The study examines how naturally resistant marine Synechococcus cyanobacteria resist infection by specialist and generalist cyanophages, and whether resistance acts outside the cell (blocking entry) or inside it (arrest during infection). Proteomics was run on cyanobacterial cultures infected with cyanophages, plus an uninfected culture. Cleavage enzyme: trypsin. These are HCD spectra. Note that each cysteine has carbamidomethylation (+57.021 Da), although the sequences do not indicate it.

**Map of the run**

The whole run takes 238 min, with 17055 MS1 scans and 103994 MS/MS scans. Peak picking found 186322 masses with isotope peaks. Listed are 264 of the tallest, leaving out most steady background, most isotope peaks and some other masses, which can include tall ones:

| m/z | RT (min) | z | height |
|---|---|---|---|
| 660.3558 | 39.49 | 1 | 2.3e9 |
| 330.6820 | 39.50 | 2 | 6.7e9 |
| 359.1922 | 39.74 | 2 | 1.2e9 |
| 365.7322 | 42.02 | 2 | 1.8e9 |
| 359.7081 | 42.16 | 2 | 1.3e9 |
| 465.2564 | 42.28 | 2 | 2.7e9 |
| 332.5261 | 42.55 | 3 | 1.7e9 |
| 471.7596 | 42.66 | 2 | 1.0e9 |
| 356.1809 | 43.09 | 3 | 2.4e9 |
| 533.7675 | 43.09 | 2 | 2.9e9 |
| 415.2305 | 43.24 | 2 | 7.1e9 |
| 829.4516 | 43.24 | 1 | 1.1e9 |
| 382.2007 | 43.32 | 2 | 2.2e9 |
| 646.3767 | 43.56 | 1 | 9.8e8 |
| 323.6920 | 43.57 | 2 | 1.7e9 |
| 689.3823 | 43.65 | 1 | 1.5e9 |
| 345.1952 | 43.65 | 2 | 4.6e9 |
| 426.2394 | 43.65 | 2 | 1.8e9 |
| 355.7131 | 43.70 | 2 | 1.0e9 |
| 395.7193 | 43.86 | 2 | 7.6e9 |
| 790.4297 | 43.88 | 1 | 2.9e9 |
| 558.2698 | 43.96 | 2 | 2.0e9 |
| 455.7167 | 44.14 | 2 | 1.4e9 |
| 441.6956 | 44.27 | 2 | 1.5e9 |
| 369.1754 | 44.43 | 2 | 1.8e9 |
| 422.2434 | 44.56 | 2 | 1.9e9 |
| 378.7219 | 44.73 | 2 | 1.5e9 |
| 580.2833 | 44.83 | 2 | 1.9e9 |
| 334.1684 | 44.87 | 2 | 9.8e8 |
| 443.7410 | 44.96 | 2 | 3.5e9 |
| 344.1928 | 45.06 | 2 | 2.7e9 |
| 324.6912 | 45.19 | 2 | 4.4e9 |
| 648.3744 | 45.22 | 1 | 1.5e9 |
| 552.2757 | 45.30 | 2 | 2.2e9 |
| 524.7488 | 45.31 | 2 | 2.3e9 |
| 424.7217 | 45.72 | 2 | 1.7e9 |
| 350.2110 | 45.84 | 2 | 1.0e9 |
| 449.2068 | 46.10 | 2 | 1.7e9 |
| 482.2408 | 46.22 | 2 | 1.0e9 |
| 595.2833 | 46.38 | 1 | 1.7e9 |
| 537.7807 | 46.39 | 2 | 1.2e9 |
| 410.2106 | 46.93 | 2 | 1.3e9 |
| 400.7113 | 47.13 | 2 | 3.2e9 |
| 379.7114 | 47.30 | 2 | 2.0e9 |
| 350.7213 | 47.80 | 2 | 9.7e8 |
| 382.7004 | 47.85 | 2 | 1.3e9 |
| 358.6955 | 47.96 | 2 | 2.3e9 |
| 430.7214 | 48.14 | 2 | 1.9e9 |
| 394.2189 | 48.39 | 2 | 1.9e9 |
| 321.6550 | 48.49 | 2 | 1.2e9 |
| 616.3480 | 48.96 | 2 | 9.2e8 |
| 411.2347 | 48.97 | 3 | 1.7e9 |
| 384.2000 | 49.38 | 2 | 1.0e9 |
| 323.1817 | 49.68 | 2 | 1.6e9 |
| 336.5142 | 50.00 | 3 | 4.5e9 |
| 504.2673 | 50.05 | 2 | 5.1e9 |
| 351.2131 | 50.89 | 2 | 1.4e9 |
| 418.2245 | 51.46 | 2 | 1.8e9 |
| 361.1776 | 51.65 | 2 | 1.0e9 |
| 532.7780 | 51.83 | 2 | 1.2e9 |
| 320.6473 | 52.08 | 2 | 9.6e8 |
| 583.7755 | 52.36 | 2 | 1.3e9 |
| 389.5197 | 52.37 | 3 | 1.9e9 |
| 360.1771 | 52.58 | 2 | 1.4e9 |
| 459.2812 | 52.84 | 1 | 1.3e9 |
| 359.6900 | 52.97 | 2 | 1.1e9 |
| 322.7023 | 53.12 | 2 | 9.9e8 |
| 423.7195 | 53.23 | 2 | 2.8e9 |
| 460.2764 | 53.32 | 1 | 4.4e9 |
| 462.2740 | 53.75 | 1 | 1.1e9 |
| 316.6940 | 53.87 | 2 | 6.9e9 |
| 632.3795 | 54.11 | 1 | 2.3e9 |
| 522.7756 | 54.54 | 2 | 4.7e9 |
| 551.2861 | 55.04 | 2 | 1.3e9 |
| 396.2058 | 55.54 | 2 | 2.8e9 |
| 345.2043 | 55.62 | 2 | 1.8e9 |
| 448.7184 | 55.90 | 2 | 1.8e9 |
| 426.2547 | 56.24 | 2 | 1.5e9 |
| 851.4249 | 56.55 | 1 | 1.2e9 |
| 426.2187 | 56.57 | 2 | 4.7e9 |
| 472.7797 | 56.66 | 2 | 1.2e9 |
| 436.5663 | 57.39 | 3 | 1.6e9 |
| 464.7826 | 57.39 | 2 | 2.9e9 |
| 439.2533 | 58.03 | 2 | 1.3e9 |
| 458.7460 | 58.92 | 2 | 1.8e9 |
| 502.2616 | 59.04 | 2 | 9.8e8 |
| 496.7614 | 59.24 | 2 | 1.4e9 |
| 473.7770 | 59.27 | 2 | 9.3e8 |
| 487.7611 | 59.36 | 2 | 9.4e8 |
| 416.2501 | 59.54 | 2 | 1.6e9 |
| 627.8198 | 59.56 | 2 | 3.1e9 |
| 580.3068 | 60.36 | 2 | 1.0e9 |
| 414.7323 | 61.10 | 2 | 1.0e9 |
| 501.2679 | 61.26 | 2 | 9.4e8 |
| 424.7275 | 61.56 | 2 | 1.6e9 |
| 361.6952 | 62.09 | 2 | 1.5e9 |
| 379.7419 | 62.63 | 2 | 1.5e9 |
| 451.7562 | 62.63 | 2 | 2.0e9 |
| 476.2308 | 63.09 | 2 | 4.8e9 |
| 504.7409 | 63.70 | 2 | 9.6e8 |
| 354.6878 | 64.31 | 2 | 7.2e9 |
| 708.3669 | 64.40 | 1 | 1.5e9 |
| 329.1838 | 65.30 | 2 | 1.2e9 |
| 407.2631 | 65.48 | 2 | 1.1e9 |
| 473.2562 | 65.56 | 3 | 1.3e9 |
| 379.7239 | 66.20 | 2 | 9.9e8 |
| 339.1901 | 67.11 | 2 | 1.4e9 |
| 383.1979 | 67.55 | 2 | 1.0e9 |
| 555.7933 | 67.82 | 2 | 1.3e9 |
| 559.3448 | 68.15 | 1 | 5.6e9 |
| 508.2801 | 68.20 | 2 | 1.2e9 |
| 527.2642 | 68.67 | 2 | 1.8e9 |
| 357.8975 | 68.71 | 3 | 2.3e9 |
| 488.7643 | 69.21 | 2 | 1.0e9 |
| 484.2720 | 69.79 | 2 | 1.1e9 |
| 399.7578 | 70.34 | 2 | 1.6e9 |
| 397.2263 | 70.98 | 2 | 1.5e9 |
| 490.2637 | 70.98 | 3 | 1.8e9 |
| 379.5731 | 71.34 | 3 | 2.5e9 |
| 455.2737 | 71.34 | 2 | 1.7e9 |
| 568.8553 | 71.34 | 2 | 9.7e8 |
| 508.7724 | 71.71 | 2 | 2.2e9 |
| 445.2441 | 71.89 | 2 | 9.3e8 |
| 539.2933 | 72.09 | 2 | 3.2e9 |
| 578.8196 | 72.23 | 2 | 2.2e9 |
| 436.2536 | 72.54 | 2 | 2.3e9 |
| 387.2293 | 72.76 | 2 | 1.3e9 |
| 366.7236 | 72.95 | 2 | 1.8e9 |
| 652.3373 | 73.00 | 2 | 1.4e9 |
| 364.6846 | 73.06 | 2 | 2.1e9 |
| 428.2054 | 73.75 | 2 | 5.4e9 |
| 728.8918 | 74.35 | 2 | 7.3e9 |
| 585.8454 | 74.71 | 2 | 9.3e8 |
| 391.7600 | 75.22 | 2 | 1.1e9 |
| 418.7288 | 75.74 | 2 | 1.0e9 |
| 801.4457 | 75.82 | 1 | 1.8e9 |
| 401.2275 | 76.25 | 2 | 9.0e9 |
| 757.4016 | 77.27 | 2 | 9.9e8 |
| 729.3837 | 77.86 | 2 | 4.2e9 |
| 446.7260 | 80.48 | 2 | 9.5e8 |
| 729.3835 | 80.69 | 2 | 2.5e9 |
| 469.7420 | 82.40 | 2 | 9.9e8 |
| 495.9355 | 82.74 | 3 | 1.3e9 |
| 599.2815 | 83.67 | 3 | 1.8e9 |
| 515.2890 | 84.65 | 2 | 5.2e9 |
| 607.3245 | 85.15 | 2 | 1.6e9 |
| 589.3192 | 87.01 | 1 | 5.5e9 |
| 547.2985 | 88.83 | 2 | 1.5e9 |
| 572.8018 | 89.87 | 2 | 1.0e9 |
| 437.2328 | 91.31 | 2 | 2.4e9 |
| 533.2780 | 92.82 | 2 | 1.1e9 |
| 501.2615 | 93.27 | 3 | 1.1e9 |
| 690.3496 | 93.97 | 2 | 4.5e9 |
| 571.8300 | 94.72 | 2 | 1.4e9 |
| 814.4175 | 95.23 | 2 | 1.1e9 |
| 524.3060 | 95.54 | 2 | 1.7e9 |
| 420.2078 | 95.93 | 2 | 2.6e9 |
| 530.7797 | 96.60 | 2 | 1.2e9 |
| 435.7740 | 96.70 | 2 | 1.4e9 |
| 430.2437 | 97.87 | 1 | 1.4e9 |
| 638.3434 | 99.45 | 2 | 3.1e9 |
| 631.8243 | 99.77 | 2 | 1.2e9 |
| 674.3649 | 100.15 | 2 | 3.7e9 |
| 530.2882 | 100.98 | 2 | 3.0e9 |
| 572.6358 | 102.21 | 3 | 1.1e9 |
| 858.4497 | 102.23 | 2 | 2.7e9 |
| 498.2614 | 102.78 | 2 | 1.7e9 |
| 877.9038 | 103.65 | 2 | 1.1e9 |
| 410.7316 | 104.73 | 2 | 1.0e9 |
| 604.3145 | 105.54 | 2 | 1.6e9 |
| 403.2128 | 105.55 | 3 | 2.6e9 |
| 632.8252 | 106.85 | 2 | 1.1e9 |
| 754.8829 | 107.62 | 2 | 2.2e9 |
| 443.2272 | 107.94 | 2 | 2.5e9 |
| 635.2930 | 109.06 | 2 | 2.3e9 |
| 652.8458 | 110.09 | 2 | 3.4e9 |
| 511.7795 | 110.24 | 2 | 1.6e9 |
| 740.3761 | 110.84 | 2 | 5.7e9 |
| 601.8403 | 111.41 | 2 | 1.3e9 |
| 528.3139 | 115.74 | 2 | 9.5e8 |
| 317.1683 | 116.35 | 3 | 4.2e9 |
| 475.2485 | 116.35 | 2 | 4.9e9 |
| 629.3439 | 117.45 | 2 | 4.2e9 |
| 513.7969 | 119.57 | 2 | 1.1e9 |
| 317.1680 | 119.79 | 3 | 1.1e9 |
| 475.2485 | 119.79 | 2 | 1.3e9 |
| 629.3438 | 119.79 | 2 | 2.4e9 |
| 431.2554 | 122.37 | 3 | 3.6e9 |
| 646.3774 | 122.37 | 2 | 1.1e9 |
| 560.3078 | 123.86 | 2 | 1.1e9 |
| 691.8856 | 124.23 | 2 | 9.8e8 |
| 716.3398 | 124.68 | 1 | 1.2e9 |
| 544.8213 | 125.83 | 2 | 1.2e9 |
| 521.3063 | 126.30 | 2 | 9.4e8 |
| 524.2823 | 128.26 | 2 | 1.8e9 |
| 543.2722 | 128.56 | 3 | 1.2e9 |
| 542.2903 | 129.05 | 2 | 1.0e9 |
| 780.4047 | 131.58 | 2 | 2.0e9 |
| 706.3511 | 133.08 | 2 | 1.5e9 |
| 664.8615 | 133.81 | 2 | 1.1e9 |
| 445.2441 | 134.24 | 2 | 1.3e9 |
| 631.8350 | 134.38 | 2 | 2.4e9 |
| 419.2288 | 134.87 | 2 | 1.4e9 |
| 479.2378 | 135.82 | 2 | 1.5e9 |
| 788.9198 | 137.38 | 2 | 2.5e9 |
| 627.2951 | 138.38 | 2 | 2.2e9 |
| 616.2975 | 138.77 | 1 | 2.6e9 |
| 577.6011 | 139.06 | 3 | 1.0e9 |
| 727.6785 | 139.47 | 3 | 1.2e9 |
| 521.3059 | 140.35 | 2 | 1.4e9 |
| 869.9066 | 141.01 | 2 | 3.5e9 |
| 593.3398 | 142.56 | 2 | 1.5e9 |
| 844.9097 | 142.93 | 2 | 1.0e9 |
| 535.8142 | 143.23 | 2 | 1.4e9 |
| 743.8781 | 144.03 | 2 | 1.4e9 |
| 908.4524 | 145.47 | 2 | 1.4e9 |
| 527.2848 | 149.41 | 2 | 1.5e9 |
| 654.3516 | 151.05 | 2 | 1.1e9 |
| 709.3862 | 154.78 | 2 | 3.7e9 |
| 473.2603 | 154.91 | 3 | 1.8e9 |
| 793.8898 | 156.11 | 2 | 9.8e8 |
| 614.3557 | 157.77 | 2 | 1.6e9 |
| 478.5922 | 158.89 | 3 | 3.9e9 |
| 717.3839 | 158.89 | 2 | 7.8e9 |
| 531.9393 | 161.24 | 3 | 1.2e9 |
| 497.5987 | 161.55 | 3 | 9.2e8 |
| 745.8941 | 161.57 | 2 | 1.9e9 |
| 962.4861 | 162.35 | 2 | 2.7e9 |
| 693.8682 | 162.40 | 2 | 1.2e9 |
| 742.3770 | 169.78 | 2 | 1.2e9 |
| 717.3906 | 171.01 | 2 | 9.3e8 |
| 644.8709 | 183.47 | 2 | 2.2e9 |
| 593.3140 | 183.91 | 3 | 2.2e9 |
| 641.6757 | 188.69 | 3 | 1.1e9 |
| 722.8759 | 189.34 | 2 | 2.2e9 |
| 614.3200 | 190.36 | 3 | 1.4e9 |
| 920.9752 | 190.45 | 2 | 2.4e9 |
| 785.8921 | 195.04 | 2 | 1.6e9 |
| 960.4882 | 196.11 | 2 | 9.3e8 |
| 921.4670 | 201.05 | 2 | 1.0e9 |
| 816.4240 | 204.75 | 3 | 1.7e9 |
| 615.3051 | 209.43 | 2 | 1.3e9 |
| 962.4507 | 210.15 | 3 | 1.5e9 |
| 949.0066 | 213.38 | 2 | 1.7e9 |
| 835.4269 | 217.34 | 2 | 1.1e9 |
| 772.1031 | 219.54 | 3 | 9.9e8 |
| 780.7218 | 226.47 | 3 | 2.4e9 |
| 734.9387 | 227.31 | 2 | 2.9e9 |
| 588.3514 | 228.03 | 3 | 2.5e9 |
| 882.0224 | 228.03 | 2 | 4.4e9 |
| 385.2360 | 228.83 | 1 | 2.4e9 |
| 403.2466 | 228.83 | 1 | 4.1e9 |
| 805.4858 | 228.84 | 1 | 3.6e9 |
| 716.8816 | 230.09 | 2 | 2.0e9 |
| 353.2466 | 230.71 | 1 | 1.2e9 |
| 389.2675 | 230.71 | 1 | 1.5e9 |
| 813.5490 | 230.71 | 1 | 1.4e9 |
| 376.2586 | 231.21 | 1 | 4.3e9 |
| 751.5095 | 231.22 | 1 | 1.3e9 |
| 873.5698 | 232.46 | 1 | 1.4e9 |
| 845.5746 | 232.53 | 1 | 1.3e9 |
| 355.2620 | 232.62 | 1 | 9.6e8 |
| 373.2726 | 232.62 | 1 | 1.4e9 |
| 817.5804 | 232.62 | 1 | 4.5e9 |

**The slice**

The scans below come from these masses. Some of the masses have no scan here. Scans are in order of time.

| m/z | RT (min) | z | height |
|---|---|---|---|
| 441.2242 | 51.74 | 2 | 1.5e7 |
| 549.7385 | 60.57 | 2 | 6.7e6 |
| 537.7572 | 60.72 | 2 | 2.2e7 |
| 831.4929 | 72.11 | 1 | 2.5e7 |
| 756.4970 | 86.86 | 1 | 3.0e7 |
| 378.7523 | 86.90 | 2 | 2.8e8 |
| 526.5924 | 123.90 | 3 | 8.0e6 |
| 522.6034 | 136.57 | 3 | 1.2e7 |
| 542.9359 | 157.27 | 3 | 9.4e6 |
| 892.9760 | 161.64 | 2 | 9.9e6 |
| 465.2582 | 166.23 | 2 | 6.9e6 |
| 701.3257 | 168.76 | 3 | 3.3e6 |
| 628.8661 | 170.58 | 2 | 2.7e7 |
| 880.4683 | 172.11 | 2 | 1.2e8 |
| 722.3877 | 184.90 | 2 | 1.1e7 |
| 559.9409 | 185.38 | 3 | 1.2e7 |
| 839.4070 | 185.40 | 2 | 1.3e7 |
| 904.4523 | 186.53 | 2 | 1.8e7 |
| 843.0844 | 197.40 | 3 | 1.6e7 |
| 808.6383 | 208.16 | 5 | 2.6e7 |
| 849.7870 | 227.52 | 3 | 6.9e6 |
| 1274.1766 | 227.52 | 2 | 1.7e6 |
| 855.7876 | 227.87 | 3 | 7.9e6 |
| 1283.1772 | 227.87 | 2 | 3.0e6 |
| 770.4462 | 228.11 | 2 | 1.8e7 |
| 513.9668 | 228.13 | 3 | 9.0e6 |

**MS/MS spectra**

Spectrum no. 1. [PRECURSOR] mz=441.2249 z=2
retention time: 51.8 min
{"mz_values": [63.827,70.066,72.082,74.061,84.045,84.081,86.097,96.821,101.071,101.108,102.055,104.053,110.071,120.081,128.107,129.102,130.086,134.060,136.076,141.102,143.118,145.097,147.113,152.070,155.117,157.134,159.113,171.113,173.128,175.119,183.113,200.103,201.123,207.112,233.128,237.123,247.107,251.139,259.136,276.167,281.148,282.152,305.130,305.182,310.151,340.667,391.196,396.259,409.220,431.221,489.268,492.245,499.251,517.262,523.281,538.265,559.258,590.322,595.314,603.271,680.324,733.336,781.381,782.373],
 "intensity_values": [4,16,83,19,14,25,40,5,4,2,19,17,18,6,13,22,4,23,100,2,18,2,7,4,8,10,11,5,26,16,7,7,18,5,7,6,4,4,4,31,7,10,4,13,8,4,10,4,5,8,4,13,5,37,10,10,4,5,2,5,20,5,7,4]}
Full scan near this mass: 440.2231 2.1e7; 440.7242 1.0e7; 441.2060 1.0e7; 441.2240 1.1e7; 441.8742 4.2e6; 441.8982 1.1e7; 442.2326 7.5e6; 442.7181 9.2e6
Assignment: VTYPDGTK selected as M+1
Confidence: 50%
Other possibilities: TKNESFR (prob. 10%)
The fragments do not clearly separate these candidates.
Explained peaks, assuming the first:
  70.066 immonium P
  72.082 immonium V
  74.061 immonium T
  84.081 immonium K-NH3
  101.108 immonium K
  129.102 y1-H2O
  130.086 y1-NH3
  136.076 immonium Y
  147.113 y1
  173.128 a2
  183.113 b2-H2O
  201.123 b2
  259.136 y5++
  305.182 y3
  340.667 y6++
  391.196 y7++
  499.251 y5-H2O
  517.262 y5
  680.324 y6
  781.381 y7

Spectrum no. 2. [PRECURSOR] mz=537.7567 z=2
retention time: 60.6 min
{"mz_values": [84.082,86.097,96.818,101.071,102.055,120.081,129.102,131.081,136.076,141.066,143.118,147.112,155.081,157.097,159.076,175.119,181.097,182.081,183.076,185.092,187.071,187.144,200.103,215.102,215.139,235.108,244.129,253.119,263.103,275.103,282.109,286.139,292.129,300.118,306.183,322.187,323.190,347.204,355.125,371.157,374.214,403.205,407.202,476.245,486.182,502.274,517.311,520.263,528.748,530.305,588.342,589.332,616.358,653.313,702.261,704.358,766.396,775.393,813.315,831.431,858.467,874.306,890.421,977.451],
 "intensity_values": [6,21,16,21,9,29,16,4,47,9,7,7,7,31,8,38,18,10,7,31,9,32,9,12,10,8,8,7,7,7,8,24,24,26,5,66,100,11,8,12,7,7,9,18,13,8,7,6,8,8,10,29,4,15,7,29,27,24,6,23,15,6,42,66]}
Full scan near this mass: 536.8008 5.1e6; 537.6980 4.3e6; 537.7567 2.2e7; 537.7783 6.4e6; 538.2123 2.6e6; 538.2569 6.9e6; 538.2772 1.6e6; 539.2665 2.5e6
Assignment: PSDADLEATR
Confidence: 99%
Explained peaks:
  86.097 immonium L/I
  102.055 immonium E
  157.097 a2
  175.119 y1
  185.092 b2
  282.109 b3-H2O
  300.118 b3
  347.204 y3
  371.157 b4
  476.245 y4
  486.182 b5
  528.748 prec-H2O++
  589.332 y5
  704.358 y6
  775.393 y7
  890.421 y8
  977.451 y9

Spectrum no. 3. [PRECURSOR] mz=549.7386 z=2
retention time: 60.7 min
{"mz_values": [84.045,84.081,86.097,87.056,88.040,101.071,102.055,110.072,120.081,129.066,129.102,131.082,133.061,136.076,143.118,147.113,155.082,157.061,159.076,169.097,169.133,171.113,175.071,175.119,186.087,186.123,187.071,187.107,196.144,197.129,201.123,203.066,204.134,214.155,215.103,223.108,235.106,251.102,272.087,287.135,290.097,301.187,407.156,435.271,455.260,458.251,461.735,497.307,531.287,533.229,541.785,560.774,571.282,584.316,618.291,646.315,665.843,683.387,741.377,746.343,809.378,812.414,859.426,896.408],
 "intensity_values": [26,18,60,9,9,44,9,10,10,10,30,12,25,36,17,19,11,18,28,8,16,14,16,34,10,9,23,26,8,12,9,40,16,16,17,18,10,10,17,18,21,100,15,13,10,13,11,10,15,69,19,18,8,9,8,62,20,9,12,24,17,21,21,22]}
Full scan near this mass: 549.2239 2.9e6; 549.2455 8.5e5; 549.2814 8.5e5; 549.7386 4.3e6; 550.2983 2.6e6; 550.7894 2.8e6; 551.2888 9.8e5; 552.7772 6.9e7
Assignment: SDSYLGREN[+0.9840]G
Confidence: 70%
Explained peaks:
  84.045 immonium E-H2O
  86.097 immonium L/I
  88.040 immonium D
  102.055 immonium E
  136.076 immonium Y
  175.071 a2
  203.066 b2
  272.087 b3-H2O
  290.097 b3
  533.229 y5
  646.315 y6
  809.378 y7
  896.408 y8

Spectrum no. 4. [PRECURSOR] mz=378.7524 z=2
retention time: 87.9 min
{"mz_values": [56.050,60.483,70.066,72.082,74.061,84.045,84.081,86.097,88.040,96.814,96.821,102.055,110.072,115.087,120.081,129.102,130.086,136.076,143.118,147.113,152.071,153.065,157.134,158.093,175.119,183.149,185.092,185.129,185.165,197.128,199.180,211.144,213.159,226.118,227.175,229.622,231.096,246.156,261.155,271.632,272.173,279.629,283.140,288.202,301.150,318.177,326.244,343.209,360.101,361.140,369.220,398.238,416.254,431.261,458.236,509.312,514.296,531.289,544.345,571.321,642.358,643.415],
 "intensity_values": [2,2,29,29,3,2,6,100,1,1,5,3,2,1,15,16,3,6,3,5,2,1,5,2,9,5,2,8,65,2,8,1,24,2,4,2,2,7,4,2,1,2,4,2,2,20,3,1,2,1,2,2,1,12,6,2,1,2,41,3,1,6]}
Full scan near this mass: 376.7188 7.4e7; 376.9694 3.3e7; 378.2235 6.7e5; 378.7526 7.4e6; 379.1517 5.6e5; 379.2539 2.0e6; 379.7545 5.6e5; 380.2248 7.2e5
Assignment: LVLIGNK
Confidence: 99%
Explained peaks:
  72.082 immonium V
  84.081 immonium K-NH3
  86.097 immonium L/I
  129.102 y1-H2O
  130.086 y1-NH3
  147.113 y1
  185.165 a2
  199.180 internal LI-CO
  213.159 b2
  227.175 internal LI
  261.155 y2
  301.150 y3-NH3
  318.177 y3
  326.244 b3
  398.238 internal LIGN
  431.261 y4
  544.345 y5
  643.415 y6

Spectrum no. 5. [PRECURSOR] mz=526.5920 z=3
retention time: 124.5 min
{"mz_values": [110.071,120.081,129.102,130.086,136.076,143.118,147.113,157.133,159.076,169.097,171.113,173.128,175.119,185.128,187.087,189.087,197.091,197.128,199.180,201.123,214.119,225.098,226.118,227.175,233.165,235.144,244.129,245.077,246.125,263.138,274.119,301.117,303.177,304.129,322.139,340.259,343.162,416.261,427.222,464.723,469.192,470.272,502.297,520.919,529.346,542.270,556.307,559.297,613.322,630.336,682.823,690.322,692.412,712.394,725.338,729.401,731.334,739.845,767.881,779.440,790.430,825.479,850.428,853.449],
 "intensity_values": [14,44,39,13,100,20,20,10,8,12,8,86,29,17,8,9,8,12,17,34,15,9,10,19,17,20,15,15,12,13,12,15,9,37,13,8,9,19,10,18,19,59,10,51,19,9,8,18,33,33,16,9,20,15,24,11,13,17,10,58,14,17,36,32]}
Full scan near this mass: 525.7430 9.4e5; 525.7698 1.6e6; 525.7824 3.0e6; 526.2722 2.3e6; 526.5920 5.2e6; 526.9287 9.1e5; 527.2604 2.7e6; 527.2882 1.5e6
Assignment: VNDATSHPFFLSDK
Confidence: 90%
Explained peaks:
  110.071 immonium H
  120.081 immonium F
  129.102 y1-H2O
  130.086 y1-NH3
  147.113 y1
  197.091 b2-NH3
  214.119 b2
  244.129 y2-H2O
  427.222 y7++
  520.919 prec-NH3+++
  682.823 y12++
  731.334 y13-NH3++
  739.845 y13++
  853.449 y7

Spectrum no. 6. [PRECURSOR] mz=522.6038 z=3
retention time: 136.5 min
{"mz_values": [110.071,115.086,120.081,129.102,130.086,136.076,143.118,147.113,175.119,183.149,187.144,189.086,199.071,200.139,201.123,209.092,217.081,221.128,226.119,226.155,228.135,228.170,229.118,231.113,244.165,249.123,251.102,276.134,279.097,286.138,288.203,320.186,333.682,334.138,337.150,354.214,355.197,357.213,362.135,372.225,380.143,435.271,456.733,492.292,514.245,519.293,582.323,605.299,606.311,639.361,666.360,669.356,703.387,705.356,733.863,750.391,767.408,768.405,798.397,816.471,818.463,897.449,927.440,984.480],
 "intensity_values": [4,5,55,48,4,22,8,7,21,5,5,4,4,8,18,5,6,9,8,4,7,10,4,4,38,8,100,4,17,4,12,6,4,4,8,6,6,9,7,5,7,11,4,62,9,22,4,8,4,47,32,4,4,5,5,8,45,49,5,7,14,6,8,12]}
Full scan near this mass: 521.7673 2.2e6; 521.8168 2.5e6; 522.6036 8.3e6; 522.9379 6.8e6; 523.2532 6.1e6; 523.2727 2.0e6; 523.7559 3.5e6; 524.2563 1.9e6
Assignment: VKEPQSEEFGFLR
Confidence: 99%
Explained peaks:
  120.081 immonium F
  175.119 y1
  228.170 b2
  288.203 y2
  320.186 y5++
  334.138 internal EFG
  355.197 internal KEP
  357.213 b3
  435.271 y3
  492.292 y4
  582.323 b5
  605.299 y10++
  639.361 y5
  669.356 b6
  733.863 y12++
  750.391 y6-H2O
  768.405 y6
  798.397 b7
  897.449 y7
  927.440 b8
  984.480 y8

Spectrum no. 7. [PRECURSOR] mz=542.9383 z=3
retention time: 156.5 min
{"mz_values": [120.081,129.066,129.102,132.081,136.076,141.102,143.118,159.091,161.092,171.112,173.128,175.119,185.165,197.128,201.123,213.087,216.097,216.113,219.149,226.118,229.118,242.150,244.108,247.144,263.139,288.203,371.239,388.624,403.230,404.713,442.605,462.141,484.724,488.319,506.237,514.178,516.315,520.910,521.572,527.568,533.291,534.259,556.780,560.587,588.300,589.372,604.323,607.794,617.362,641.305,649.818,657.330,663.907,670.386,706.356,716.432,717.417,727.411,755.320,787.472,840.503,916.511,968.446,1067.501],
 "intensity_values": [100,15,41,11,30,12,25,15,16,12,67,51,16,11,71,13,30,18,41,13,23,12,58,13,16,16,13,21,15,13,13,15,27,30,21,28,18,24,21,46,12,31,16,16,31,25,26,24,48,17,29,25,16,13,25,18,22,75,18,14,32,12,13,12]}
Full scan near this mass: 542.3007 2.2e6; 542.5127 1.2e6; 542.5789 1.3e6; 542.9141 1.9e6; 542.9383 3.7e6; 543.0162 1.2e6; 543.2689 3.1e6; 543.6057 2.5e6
Assignment: TNLWEEHLAVCVR
Confidence: 99%
Explained peaks:
  159.091 immonium W
  175.119 y1
  216.097 b2
  533.291 y4
  556.780 y9++
  588.300 b10-H2O++
  604.323 y5
  641.305 y10-NH3++
  649.818 y10++
  706.356 y11++
  717.417 y6

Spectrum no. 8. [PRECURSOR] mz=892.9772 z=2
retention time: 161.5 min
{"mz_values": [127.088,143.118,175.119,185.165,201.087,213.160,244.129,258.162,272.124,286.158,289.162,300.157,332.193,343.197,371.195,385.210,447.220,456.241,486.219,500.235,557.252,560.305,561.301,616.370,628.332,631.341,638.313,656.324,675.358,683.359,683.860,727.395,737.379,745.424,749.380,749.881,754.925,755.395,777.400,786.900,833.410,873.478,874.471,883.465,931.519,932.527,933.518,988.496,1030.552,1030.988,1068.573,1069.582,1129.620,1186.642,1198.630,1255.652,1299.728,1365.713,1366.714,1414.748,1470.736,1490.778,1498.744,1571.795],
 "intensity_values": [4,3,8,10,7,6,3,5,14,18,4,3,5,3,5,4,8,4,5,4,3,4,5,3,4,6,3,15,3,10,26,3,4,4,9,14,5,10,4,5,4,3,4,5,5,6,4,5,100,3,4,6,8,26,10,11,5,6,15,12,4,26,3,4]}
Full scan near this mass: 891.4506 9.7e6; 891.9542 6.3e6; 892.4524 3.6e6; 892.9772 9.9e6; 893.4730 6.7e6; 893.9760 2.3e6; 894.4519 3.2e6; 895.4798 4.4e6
Assignment: AEAVDLGVPATSIGLTDR
Confidence: 99%
Explained peaks:
  175.119 y1
  201.087 b2
  244.129 a3
  272.124 b3
  300.157 internal EAV
  343.197 a4
  371.195 b4
  385.210 internal VDLG
  486.219 b5
  561.301 y5
  628.332 a7
  638.313 b7-H2O
  656.324 b7
  727.395 a8
  737.379 b8-H2O
  755.395 b8
  1030.552 y10
  1129.620 y11
  1186.642 y12
  1299.728 y13
  1414.748 y14
Likely co-fragmented peptide: VWMPEAHSVTLLEGGR/2 at m/z 891.45, with y3 289.162, y7 745.424, y9 931.519, y10 1068.573, y13 1365.713

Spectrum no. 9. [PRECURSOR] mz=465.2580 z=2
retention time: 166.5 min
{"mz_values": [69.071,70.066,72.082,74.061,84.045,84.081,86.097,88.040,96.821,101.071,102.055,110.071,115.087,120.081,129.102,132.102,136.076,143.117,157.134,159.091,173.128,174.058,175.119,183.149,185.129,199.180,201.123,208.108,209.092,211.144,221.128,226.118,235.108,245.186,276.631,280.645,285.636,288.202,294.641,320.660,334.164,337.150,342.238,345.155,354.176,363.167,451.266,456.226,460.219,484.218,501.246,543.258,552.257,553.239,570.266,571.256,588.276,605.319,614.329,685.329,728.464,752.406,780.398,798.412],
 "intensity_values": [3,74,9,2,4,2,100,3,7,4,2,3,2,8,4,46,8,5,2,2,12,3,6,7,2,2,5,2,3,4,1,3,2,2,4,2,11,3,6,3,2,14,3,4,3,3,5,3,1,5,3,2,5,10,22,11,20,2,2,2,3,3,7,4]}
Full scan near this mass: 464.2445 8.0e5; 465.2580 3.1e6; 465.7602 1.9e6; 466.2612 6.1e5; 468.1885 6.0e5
Assignment: QPQFSPLI
Confidence: 99%
Explained peaks:
  70.066 immonium P
  84.045 immonium Q-NH3
  86.097 immonium L/I
  101.071 a1
  120.081 immonium F
  132.102 y1
  183.149 internal PL-CO
  208.108 b2-H2O
  209.092 b2-NH3
  211.144 internal PL
  226.118 b2
  235.108 internal FS
  245.186 y2
  337.150 b3-NH3
  342.238 y3
  345.155 internal QFS-H2O
  354.176 b3
  363.167 internal QFS
  460.219 internal PQFS
  484.218 b4-NH3
  501.246 b4
  570.266 b5-H2O
  571.256 b5-NH3
  588.276 b5
  685.329 b6
  780.398 b7-H2O
  798.412 b7

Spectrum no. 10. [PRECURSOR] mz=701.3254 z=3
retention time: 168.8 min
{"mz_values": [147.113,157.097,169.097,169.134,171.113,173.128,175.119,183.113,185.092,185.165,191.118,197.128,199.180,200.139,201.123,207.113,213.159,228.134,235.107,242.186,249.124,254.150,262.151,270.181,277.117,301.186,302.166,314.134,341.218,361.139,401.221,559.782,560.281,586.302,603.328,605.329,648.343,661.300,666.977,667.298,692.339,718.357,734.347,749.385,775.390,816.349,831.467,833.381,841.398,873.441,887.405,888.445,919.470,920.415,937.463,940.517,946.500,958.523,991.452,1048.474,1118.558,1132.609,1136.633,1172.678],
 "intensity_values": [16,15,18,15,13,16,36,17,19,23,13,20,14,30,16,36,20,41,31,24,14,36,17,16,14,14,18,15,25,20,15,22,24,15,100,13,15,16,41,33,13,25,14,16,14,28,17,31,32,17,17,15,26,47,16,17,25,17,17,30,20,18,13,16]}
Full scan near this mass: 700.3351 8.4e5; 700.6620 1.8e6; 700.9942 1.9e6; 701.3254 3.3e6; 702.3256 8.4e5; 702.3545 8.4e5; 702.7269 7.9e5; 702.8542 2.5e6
Assignment: AYLDQTVN[+0.9840]FGASDDPMISR selected as M+1
Confidence: 65%
Other possibilities: AYLDQ[+0.9840]TVNFGASDDPMISR selected as M+1 (prob. 15%); AYLDQTVNFGASDDPMISR selected as M+2 (prob. 10%)
Deamidation and a 13C precursor both add about 1 Da.
Explained peaks, assuming the first:
  175.119 y1
  207.113 a2
  235.107 b2
  262.151 y2
  302.166 y5++
  586.302 y5-NH3
  603.328 y5
  718.357 y6
  816.349 y7-NH3
  833.381 y7
  920.415 y8
  991.452 y9
  1048.474 y10

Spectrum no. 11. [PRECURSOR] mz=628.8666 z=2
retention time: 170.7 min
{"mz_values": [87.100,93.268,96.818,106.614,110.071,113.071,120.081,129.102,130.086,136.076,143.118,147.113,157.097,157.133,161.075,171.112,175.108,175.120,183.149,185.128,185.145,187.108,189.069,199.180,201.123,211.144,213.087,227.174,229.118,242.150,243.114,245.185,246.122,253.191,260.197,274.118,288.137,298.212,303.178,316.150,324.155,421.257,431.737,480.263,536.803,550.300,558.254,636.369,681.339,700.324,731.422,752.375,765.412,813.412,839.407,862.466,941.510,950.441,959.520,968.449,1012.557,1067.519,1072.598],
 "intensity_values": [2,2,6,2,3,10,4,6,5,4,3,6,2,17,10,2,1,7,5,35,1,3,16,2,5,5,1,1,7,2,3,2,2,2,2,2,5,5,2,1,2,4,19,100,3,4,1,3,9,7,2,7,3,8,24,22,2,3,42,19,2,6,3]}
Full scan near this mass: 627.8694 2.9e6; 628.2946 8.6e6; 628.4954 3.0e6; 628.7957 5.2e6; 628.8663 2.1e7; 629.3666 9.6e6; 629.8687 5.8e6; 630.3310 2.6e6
Assignment: ALLPPEAYAALK
Confidence: 99%
Explained peaks:
  129.102 y1-H2O
  130.086 y1-NH3
  136.076 immonium Y
  147.113 y1
  157.133 a2
  183.149 internal LP-CO
  185.128 b2
  199.180 internal LL-CO
  211.144 internal LP
  227.174 internal LL
  260.197 y2
  298.212 b3
  324.155 internal PPE
  431.737 y8++
  480.263 y9++
  536.803 y10++
  558.254 internal PPEAY
  636.369 y6
  765.412 y7
  862.466 y8
  941.510 y9-H2O
  959.520 y9
  1072.598 y10

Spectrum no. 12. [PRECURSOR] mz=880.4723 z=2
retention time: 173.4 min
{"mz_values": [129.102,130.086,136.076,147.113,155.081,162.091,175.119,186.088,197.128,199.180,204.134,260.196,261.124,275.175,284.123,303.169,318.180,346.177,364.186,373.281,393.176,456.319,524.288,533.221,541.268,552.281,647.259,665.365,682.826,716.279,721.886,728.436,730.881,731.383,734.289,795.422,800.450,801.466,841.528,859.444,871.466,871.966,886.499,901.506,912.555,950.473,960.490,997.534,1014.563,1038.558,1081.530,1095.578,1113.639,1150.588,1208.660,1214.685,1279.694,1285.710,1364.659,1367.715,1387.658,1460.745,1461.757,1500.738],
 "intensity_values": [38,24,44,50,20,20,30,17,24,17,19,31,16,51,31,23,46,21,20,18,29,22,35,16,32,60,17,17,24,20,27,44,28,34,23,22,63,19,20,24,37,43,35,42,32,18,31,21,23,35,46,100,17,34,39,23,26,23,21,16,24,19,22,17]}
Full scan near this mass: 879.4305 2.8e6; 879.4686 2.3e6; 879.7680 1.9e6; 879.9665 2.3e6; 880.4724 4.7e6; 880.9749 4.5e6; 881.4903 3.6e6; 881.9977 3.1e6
Assignment: GLFYAIGHTPNTDLLK
Confidence: 99%
Explained peaks:
  129.102 y1-H2O
  130.086 y1-NH3
  136.076 immonium Y
  147.113 y1
  260.196 y2
  318.180 b3
  373.281 y3
  524.288 a5
  552.281 b5
  665.365 b6
  721.886 y13++
  795.422 y14++
  800.450 y7
  859.444 b8
  871.466 prec-H2O++
  871.966 prec-NH3++
  901.506 y8
  960.490 b9
  1038.558 y9
  1095.578 y10
  1208.660 y11
  1279.694 y12
  1387.658 b13
  1500.738 b14

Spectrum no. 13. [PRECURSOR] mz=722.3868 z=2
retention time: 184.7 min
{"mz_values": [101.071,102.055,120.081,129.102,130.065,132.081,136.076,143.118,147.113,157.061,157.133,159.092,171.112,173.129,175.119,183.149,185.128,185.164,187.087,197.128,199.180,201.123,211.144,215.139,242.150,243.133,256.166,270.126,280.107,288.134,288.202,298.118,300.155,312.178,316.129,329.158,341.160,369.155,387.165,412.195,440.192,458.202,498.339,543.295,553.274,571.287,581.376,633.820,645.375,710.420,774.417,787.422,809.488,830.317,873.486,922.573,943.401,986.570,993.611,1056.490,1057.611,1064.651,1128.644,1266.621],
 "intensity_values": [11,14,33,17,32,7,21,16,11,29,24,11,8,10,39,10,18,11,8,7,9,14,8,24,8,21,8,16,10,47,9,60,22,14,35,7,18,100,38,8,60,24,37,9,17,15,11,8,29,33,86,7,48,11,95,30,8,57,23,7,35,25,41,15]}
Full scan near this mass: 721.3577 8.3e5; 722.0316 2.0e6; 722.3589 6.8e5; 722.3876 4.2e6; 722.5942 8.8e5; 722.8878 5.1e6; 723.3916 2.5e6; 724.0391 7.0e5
Assignment: EWAALVEM[+15.9949]PLIR
Confidence: 99%
Explained peaks:
  102.055 a1
  157.133 internal AL-CO
  159.092 immonium W
  175.119 y1
  183.149 internal PL-CO
  185.128 internal AL
  211.144 internal PL
  256.166 internal AAL
  288.134 a2
  288.202 y2
  298.118 b2-H2O
  316.129 b2
  329.158 internal WAA
  369.155 b3-H2O
  387.165 b3
  440.192 b4-H2O
  458.202 b4
  498.339 y4
  543.295 a5
  553.274 b5-H2O
  571.287 b5
  581.376 y5-CH4SO
  645.375 y5
  710.420 y6-CH4SO
  774.417 y6
  809.488 y7-CH4SO
  873.486 y7
  922.573 y8-CH4SO
  986.570 y8
  993.611 y9-CH4SO
  1057.611 y9
  1064.651 y10-CH4SO
  1128.644 y10

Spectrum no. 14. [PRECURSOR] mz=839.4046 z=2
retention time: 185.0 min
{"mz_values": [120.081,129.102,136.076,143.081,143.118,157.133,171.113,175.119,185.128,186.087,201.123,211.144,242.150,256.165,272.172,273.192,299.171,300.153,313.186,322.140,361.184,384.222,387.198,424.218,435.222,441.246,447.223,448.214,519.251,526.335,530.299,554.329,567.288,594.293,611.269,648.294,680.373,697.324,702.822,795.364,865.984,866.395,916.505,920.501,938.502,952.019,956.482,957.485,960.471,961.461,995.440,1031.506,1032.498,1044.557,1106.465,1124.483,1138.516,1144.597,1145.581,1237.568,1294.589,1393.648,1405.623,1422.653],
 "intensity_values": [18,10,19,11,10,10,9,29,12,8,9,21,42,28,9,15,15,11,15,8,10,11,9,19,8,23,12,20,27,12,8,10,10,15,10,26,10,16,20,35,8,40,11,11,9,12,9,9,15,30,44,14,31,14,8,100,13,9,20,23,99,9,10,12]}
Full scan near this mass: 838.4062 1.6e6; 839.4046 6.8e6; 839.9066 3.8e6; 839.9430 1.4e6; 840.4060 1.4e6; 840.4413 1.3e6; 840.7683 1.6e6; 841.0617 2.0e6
Assignment: AALQGIEEAFEASGER
Confidence: 99%
Explained peaks:
  120.081 immonium F
  143.081 b2
  143.118 internal GI-CO
  157.133 internal AL-CO
  171.113 internal GI
  175.119 y1
  185.128 internal AL
  186.087 internal QG
  242.150 internal LQ
  256.165 b3
  299.171 internal LQG
  300.153 internal GIE
  313.186 internal ALQ
  361.184 y3
  384.222 b4
  424.218 b5-NH3
  441.246 b5
  448.214 y4
  519.251 y5
  526.335 a6
  554.329 b6
  648.294 y6
  702.822 y13-H2O++
  795.364 y7
  866.395 y8
  995.440 y9
  1106.465 y10-H2O
  1124.483 y10
  1237.568 y11
  1294.589 y12
  1405.623 y13-NH3
  1422.653 y13

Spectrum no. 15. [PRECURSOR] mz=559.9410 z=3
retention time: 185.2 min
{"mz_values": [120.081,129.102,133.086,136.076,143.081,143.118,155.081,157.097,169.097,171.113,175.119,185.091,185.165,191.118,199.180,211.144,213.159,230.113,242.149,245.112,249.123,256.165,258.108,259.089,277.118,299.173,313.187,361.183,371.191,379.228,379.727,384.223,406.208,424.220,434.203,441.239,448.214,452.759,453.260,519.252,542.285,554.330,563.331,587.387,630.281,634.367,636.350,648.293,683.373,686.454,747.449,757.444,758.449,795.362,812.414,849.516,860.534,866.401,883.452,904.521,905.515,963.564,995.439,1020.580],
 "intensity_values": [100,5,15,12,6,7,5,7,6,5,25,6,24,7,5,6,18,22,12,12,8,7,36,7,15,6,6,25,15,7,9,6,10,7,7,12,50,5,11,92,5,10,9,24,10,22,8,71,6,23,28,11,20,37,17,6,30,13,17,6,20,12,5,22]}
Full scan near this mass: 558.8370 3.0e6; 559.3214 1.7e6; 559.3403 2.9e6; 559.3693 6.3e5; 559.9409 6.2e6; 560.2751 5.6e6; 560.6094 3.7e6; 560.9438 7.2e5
Same neutral mass as scan 14, at another charge and at about the same time. Shared peaks include scan 14's y1, y3, y4, y5, y6, y7, y8 and y9.
Assignment: AALQGIEEAFEASGER
Confidence: 99%
Explained peaks:
  120.081 immonium F
  143.081 b2
  143.118 internal GI-CO
  171.113 internal GI
  175.119 y1
  242.149 internal LQ
  249.123 internal FE-CO
  256.165 b3
  277.118 internal FE
  299.173 internal LQG
  313.187 internal ALQ
  361.183 y3
  384.223 b4
  424.220 b5-NH3
  448.214 y4
  519.252 y5
  554.330 b6
  630.281 y6-H2O
  648.293 y6
  683.373 b7
  795.362 y7
  812.414 b8
  866.401 y8
  883.452 b9
  995.439 y9

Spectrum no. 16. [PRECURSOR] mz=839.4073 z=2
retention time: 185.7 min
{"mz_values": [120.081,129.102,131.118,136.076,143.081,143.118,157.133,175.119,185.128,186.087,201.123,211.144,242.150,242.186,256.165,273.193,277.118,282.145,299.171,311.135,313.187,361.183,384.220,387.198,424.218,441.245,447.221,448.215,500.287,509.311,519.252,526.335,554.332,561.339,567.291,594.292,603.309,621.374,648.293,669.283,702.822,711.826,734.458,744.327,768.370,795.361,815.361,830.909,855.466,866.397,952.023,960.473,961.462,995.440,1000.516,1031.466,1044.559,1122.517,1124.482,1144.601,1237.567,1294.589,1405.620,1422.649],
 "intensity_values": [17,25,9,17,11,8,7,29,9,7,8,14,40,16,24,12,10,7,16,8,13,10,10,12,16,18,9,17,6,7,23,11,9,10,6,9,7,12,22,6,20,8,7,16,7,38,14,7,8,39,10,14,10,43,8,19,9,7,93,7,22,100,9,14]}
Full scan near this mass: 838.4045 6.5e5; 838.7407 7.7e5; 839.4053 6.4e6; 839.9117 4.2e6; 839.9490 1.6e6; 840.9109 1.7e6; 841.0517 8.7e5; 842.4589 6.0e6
Same neutral mass as scan 15, at another charge and at about the same time. Recurring here: that scan's y1, y3, y4, y5, y6, y7, y8 and y9.
Assignment: AALQGIEEAFEASGER
Confidence: 99%
Explained peaks:
  120.081 immonium F
  143.081 b2
  157.133 internal AL-CO
  175.119 y1
  185.128 internal AL
  186.087 internal QG
  242.150 internal LQ
  256.165 b3
  277.118 internal FE
  299.171 internal LQG
  313.187 internal ALQ
  361.183 y3
  384.220 b4
  424.218 b5-NH3
  441.245 b5
  448.215 y4
  519.252 y5
  526.335 a6
  554.332 b6
  648.293 y6
  702.822 y13-H2O++
  711.826 y13++
  768.370 y14++
  795.361 y7
  866.397 y8
  995.440 y9
  1124.482 y10
  1237.567 y11
  1294.589 y12
  1405.620 y13-NH3
  1422.649 y13

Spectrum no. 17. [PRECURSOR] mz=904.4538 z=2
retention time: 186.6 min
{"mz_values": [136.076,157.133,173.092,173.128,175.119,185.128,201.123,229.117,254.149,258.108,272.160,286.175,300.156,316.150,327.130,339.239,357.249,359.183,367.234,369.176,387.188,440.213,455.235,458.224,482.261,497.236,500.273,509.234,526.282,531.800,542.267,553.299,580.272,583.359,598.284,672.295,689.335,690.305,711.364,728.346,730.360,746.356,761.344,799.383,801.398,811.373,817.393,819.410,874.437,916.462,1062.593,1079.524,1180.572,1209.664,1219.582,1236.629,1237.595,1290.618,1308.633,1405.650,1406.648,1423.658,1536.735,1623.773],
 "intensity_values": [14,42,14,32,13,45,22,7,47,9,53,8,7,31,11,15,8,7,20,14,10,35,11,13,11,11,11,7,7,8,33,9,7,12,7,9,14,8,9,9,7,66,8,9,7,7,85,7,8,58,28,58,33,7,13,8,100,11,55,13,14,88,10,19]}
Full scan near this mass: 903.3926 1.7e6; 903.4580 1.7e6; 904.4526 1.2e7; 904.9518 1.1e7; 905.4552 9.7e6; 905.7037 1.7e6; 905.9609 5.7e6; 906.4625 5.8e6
Assignment: ALSIDAGTYEAGFSHLR
Confidence: 75%
Explained peaks:
  136.076 immonium Y
  157.133 a2
  173.128 internal LS-CO
  175.119 y1
  185.128 b2
  201.123 internal LS
  229.117 internal ID
  254.149 b3-H2O
  258.108 internal EAG
  272.160 b3
  300.156 internal IDA
  316.150 internal SID
  367.234 b4-H2O
  387.188 internal SIDA
  482.261 b5-H2O
  500.273 b5
  553.299 b6-H2O
  711.364 b8-H2O
  817.393 b16++
  874.437 b9-H2O
  916.462 y8
  1079.524 y9
  1180.572 y10
  1219.582 y11-H2O
  1237.595 y11
  1290.618 y12-H2O
  1308.633 y12
  1405.650 y13-H2O
  1406.648 y13-H2O 13C
  1423.658 y13
  1536.735 y14
  1623.773 y15

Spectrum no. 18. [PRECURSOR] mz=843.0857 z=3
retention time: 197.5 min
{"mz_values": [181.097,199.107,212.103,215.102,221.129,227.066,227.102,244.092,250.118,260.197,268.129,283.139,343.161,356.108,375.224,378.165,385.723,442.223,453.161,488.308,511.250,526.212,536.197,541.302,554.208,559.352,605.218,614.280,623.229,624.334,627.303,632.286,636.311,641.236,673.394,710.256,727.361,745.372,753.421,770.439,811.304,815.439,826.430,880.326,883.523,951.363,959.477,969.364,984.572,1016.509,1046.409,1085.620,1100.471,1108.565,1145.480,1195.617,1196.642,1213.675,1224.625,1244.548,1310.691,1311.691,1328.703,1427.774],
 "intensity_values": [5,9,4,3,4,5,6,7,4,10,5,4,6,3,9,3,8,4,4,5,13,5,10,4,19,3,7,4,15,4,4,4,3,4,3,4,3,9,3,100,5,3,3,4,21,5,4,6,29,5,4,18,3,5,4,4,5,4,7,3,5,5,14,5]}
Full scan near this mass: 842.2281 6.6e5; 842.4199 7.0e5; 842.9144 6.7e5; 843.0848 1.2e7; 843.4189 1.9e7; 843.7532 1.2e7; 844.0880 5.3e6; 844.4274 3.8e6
Assignment: unidentified

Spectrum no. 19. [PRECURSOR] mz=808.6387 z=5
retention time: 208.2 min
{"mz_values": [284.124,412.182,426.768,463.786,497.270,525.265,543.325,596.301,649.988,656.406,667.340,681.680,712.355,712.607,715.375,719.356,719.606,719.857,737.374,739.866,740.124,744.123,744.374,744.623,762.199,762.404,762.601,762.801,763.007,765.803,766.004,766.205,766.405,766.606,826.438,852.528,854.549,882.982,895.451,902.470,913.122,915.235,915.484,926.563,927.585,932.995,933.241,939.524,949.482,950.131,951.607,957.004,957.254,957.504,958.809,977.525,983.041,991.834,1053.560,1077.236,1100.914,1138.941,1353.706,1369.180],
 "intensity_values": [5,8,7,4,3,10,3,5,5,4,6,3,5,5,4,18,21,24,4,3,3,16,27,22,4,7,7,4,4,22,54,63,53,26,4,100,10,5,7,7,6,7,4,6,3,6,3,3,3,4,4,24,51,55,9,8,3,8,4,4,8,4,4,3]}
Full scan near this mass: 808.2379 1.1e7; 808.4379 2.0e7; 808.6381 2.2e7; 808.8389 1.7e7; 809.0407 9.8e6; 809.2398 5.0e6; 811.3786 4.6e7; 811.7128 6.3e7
Assignment: VLPADQIAAVEPKPFNSASHSIFIAETDHVPVIASLPR selected as M+2
Confidence: 85%
Explained peaks:
  426.768 y8++
  543.325 y5
  656.406 y6
  765.803 y36^5
  766.004 y36^5 13C
  766.205 y36^5 13C2
  766.405 y36^5 13C3
  852.528 y8
  882.982 y16++
  902.470 y25+++
  939.524 y17++
  977.525 y27+++
  983.041 y18++
  1053.560 y29+++
  1077.236 y30+++
  1100.914 y31+++

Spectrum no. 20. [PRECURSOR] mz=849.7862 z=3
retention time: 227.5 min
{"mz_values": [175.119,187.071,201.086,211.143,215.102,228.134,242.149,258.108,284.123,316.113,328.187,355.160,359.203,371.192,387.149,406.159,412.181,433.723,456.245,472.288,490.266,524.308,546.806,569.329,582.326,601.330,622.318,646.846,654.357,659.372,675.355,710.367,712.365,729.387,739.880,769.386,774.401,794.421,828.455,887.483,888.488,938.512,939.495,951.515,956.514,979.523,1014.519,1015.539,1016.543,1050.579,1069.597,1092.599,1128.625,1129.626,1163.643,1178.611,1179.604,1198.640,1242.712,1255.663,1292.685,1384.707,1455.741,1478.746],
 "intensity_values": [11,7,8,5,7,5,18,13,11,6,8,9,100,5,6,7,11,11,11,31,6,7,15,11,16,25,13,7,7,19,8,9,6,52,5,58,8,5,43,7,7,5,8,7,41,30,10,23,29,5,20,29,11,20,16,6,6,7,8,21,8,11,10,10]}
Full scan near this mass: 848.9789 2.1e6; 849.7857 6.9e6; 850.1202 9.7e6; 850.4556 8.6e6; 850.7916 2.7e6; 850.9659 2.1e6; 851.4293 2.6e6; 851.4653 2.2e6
Assignment: DPAAGPLFPLLAEGELQVQELPSR
Confidence: 85%
Other possibilities: PDAAGPLFPLLAEGELQVQELPSR (prob. 15%)
The order of two neighbouring residues is in doubt.
Explained peaks, assuming the first:
  175.119 y1
  187.071 internal EG
  201.086 internal AE
  211.143 internal PL
  228.134 y4-NH3++
  242.149 internal LQ
  258.108 internal QE
  284.123 b3
  316.113 internal EGE
  355.160 b4
  359.203 y3
  371.192 internal ELQ
  387.149 internal AEGE
  412.181 b5
  472.288 y4
  524.308 internal PLLAE
  601.330 y5
  622.318 b7
  712.365 y6-NH3
  729.387 y6
  769.386 b8
  828.455 y7
  938.512 y8-H2O
  939.495 y8-NH3
  956.514 y8
  979.523 b10
  1069.597 y9
  1092.599 b11
  1163.643 b12
  1198.640 y10
  1255.663 y11
  1292.685 b13
  1384.707 y12
  1455.741 y13
  1478.746 b15

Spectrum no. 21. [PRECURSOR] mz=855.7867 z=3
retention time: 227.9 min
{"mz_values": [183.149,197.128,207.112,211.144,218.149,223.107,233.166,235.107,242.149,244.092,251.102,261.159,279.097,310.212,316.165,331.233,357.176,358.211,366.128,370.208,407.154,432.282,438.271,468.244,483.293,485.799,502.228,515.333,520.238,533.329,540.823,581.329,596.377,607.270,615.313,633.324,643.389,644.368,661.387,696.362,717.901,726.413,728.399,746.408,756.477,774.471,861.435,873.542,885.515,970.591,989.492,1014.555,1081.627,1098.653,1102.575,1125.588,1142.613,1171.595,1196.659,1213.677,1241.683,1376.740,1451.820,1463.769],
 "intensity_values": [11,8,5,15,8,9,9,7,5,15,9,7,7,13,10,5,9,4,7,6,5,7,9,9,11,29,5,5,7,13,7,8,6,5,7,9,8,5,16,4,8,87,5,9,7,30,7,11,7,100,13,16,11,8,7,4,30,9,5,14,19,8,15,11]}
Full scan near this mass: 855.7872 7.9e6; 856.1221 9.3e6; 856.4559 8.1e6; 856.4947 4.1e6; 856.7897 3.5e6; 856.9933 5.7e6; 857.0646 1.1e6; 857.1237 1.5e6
Assignment: FSVADLLDQLSYDQPVLQTTLAK
Confidence: 99%
Explained peaks:
  197.128 internal PV
  207.112 a2
  218.149 y2
  223.107 internal SY-CO
  235.107 b2
  242.149 internal QL
  244.092 internal DQ
  251.102 internal SY
  279.097 internal YD
  310.212 internal PVL
  316.165 b3-H2O
  331.233 y3
  357.176 internal LDQ
  366.128 internal SYD
  407.154 internal YDQ
  432.282 y4
  438.271 internal QPVL
  485.799 y9++
  502.228 b5-H2O
  520.238 b5
  533.329 y5
  540.823 y10-H2O++
  615.313 b6-H2O
  633.324 b6
  661.387 y6
  728.399 b7-H2O
  746.408 b7
  774.471 y7
  861.435 b8
  873.542 y8
  970.591 y9
  989.492 b9
  1014.555 y18-H2O++
  1081.627 y10-NH3
  1098.653 y10
  1102.575 b10
  1171.595 b11-H2O
  1196.659 y11-NH3
  1213.677 y11
  1376.740 y12
  1463.769 y13
Likely co-fragmented peptide: FLPLVQEELQNLLR/2 at m/z 856.49, with b2 261.159, b3 358.211, y4 515.333, y5 643.389, y7 885.515, y9 1142.613, y10 1241.683, y12 1451.820

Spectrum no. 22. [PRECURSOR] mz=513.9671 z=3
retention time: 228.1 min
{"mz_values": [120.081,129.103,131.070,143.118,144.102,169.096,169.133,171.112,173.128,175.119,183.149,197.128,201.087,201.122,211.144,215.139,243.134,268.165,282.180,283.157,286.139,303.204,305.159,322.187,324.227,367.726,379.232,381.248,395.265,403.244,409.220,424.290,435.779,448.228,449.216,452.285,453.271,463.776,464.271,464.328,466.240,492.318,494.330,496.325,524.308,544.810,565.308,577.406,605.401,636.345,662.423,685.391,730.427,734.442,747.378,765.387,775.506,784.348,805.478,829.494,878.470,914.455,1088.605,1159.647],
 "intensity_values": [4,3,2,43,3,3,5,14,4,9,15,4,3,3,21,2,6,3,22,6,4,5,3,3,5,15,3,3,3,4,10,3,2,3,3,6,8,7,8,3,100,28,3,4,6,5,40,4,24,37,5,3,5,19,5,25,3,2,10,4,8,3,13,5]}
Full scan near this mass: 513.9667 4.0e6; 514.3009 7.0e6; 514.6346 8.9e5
Assignment: GLPLAPLLEAVGSFR
Confidence: 99%
Explained peaks:
  120.081 immonium F
  143.118 a2
  169.096 internal AP
  171.112 b2
  175.119 y1
  183.149 internal LP-CO
  201.087 internal EA
  211.144 internal LP
  215.139 internal LE-CO
  243.134 internal LE
  268.165 b3
  282.180 internal PLA
  283.157 y5++
  305.159 y2-NH3
  322.187 y2
  324.227 internal LPL
  379.232 internal PLAP
  381.248 b4
  395.265 internal LPLA
  409.220 y3
  424.290 a5
  448.228 y4-H2O
  449.216 y4-NH3
  452.285 b5
  453.271 internal PLLE
  466.240 y4
  492.318 internal PLAPL
  524.308 internal PLLEA
  544.810 y10++
  565.308 y5
  605.401 internal PLAPLL
  636.345 y6
  662.423 b7
  685.391 y13++
  747.378 y7-H2O
  765.387 y7
  775.506 b8
  878.470 y8
  1088.605 y10
  1159.647 y11

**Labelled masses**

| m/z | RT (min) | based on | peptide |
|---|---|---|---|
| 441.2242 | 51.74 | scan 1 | VTYPDGTK selected as M+1 (uncertain) |
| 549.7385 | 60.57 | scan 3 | SDSYLGREN[+0.9840]G (uncertain) |
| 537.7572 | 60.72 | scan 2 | PSDADLEATR |
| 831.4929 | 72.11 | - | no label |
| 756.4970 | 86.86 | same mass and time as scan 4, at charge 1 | LVLIGNK |
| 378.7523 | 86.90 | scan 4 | LVLIGNK |
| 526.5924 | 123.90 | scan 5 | VNDATSHPFFLSDK |
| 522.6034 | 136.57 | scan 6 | VKEPQSEEFGFLR |
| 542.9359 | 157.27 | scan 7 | TNLWEEHLAVCVR |
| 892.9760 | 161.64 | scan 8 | AEAVDLGVPATSIGLTDR |
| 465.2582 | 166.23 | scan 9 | QPQFSPLI |
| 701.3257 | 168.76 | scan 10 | AYLDQTVN[+0.9840]FGASDDPMISR selected as M+1 (uncertain) |
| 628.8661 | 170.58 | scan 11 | ALLPPEAYAALK |
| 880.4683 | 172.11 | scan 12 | GLFYAIGHTPNTDLLK |
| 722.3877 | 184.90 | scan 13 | EWAALVEM[+15.9949]PLIR |
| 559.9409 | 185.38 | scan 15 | AALQGIEEAFEASGER |
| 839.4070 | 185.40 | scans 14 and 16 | AALQGIEEAFEASGER |
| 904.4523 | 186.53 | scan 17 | ALSIDAGTYEAGFSHLR (uncertain) |
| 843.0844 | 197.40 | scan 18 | no label |
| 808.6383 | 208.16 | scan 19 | VLPADQIAAVEPKPFNSASHSIFIAETDHVPVIASLPR selected as M+2 |
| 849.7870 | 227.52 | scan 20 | DPAAGPLFPLLAEGELQVQELPSR |
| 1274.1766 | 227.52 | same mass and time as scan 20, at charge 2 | DPAAGPLFPLLAEGELQVQELPSR |
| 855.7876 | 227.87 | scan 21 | FSVADLLDQLSYDQPVLQTTLAK |
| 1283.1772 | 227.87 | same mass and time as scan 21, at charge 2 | FSVADLLDQLSYDQPVLQTTLAK |
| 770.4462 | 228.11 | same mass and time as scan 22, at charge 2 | GLPLAPLLEAVGSFR |
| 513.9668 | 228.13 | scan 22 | GLPLAPLLEAVGSFR |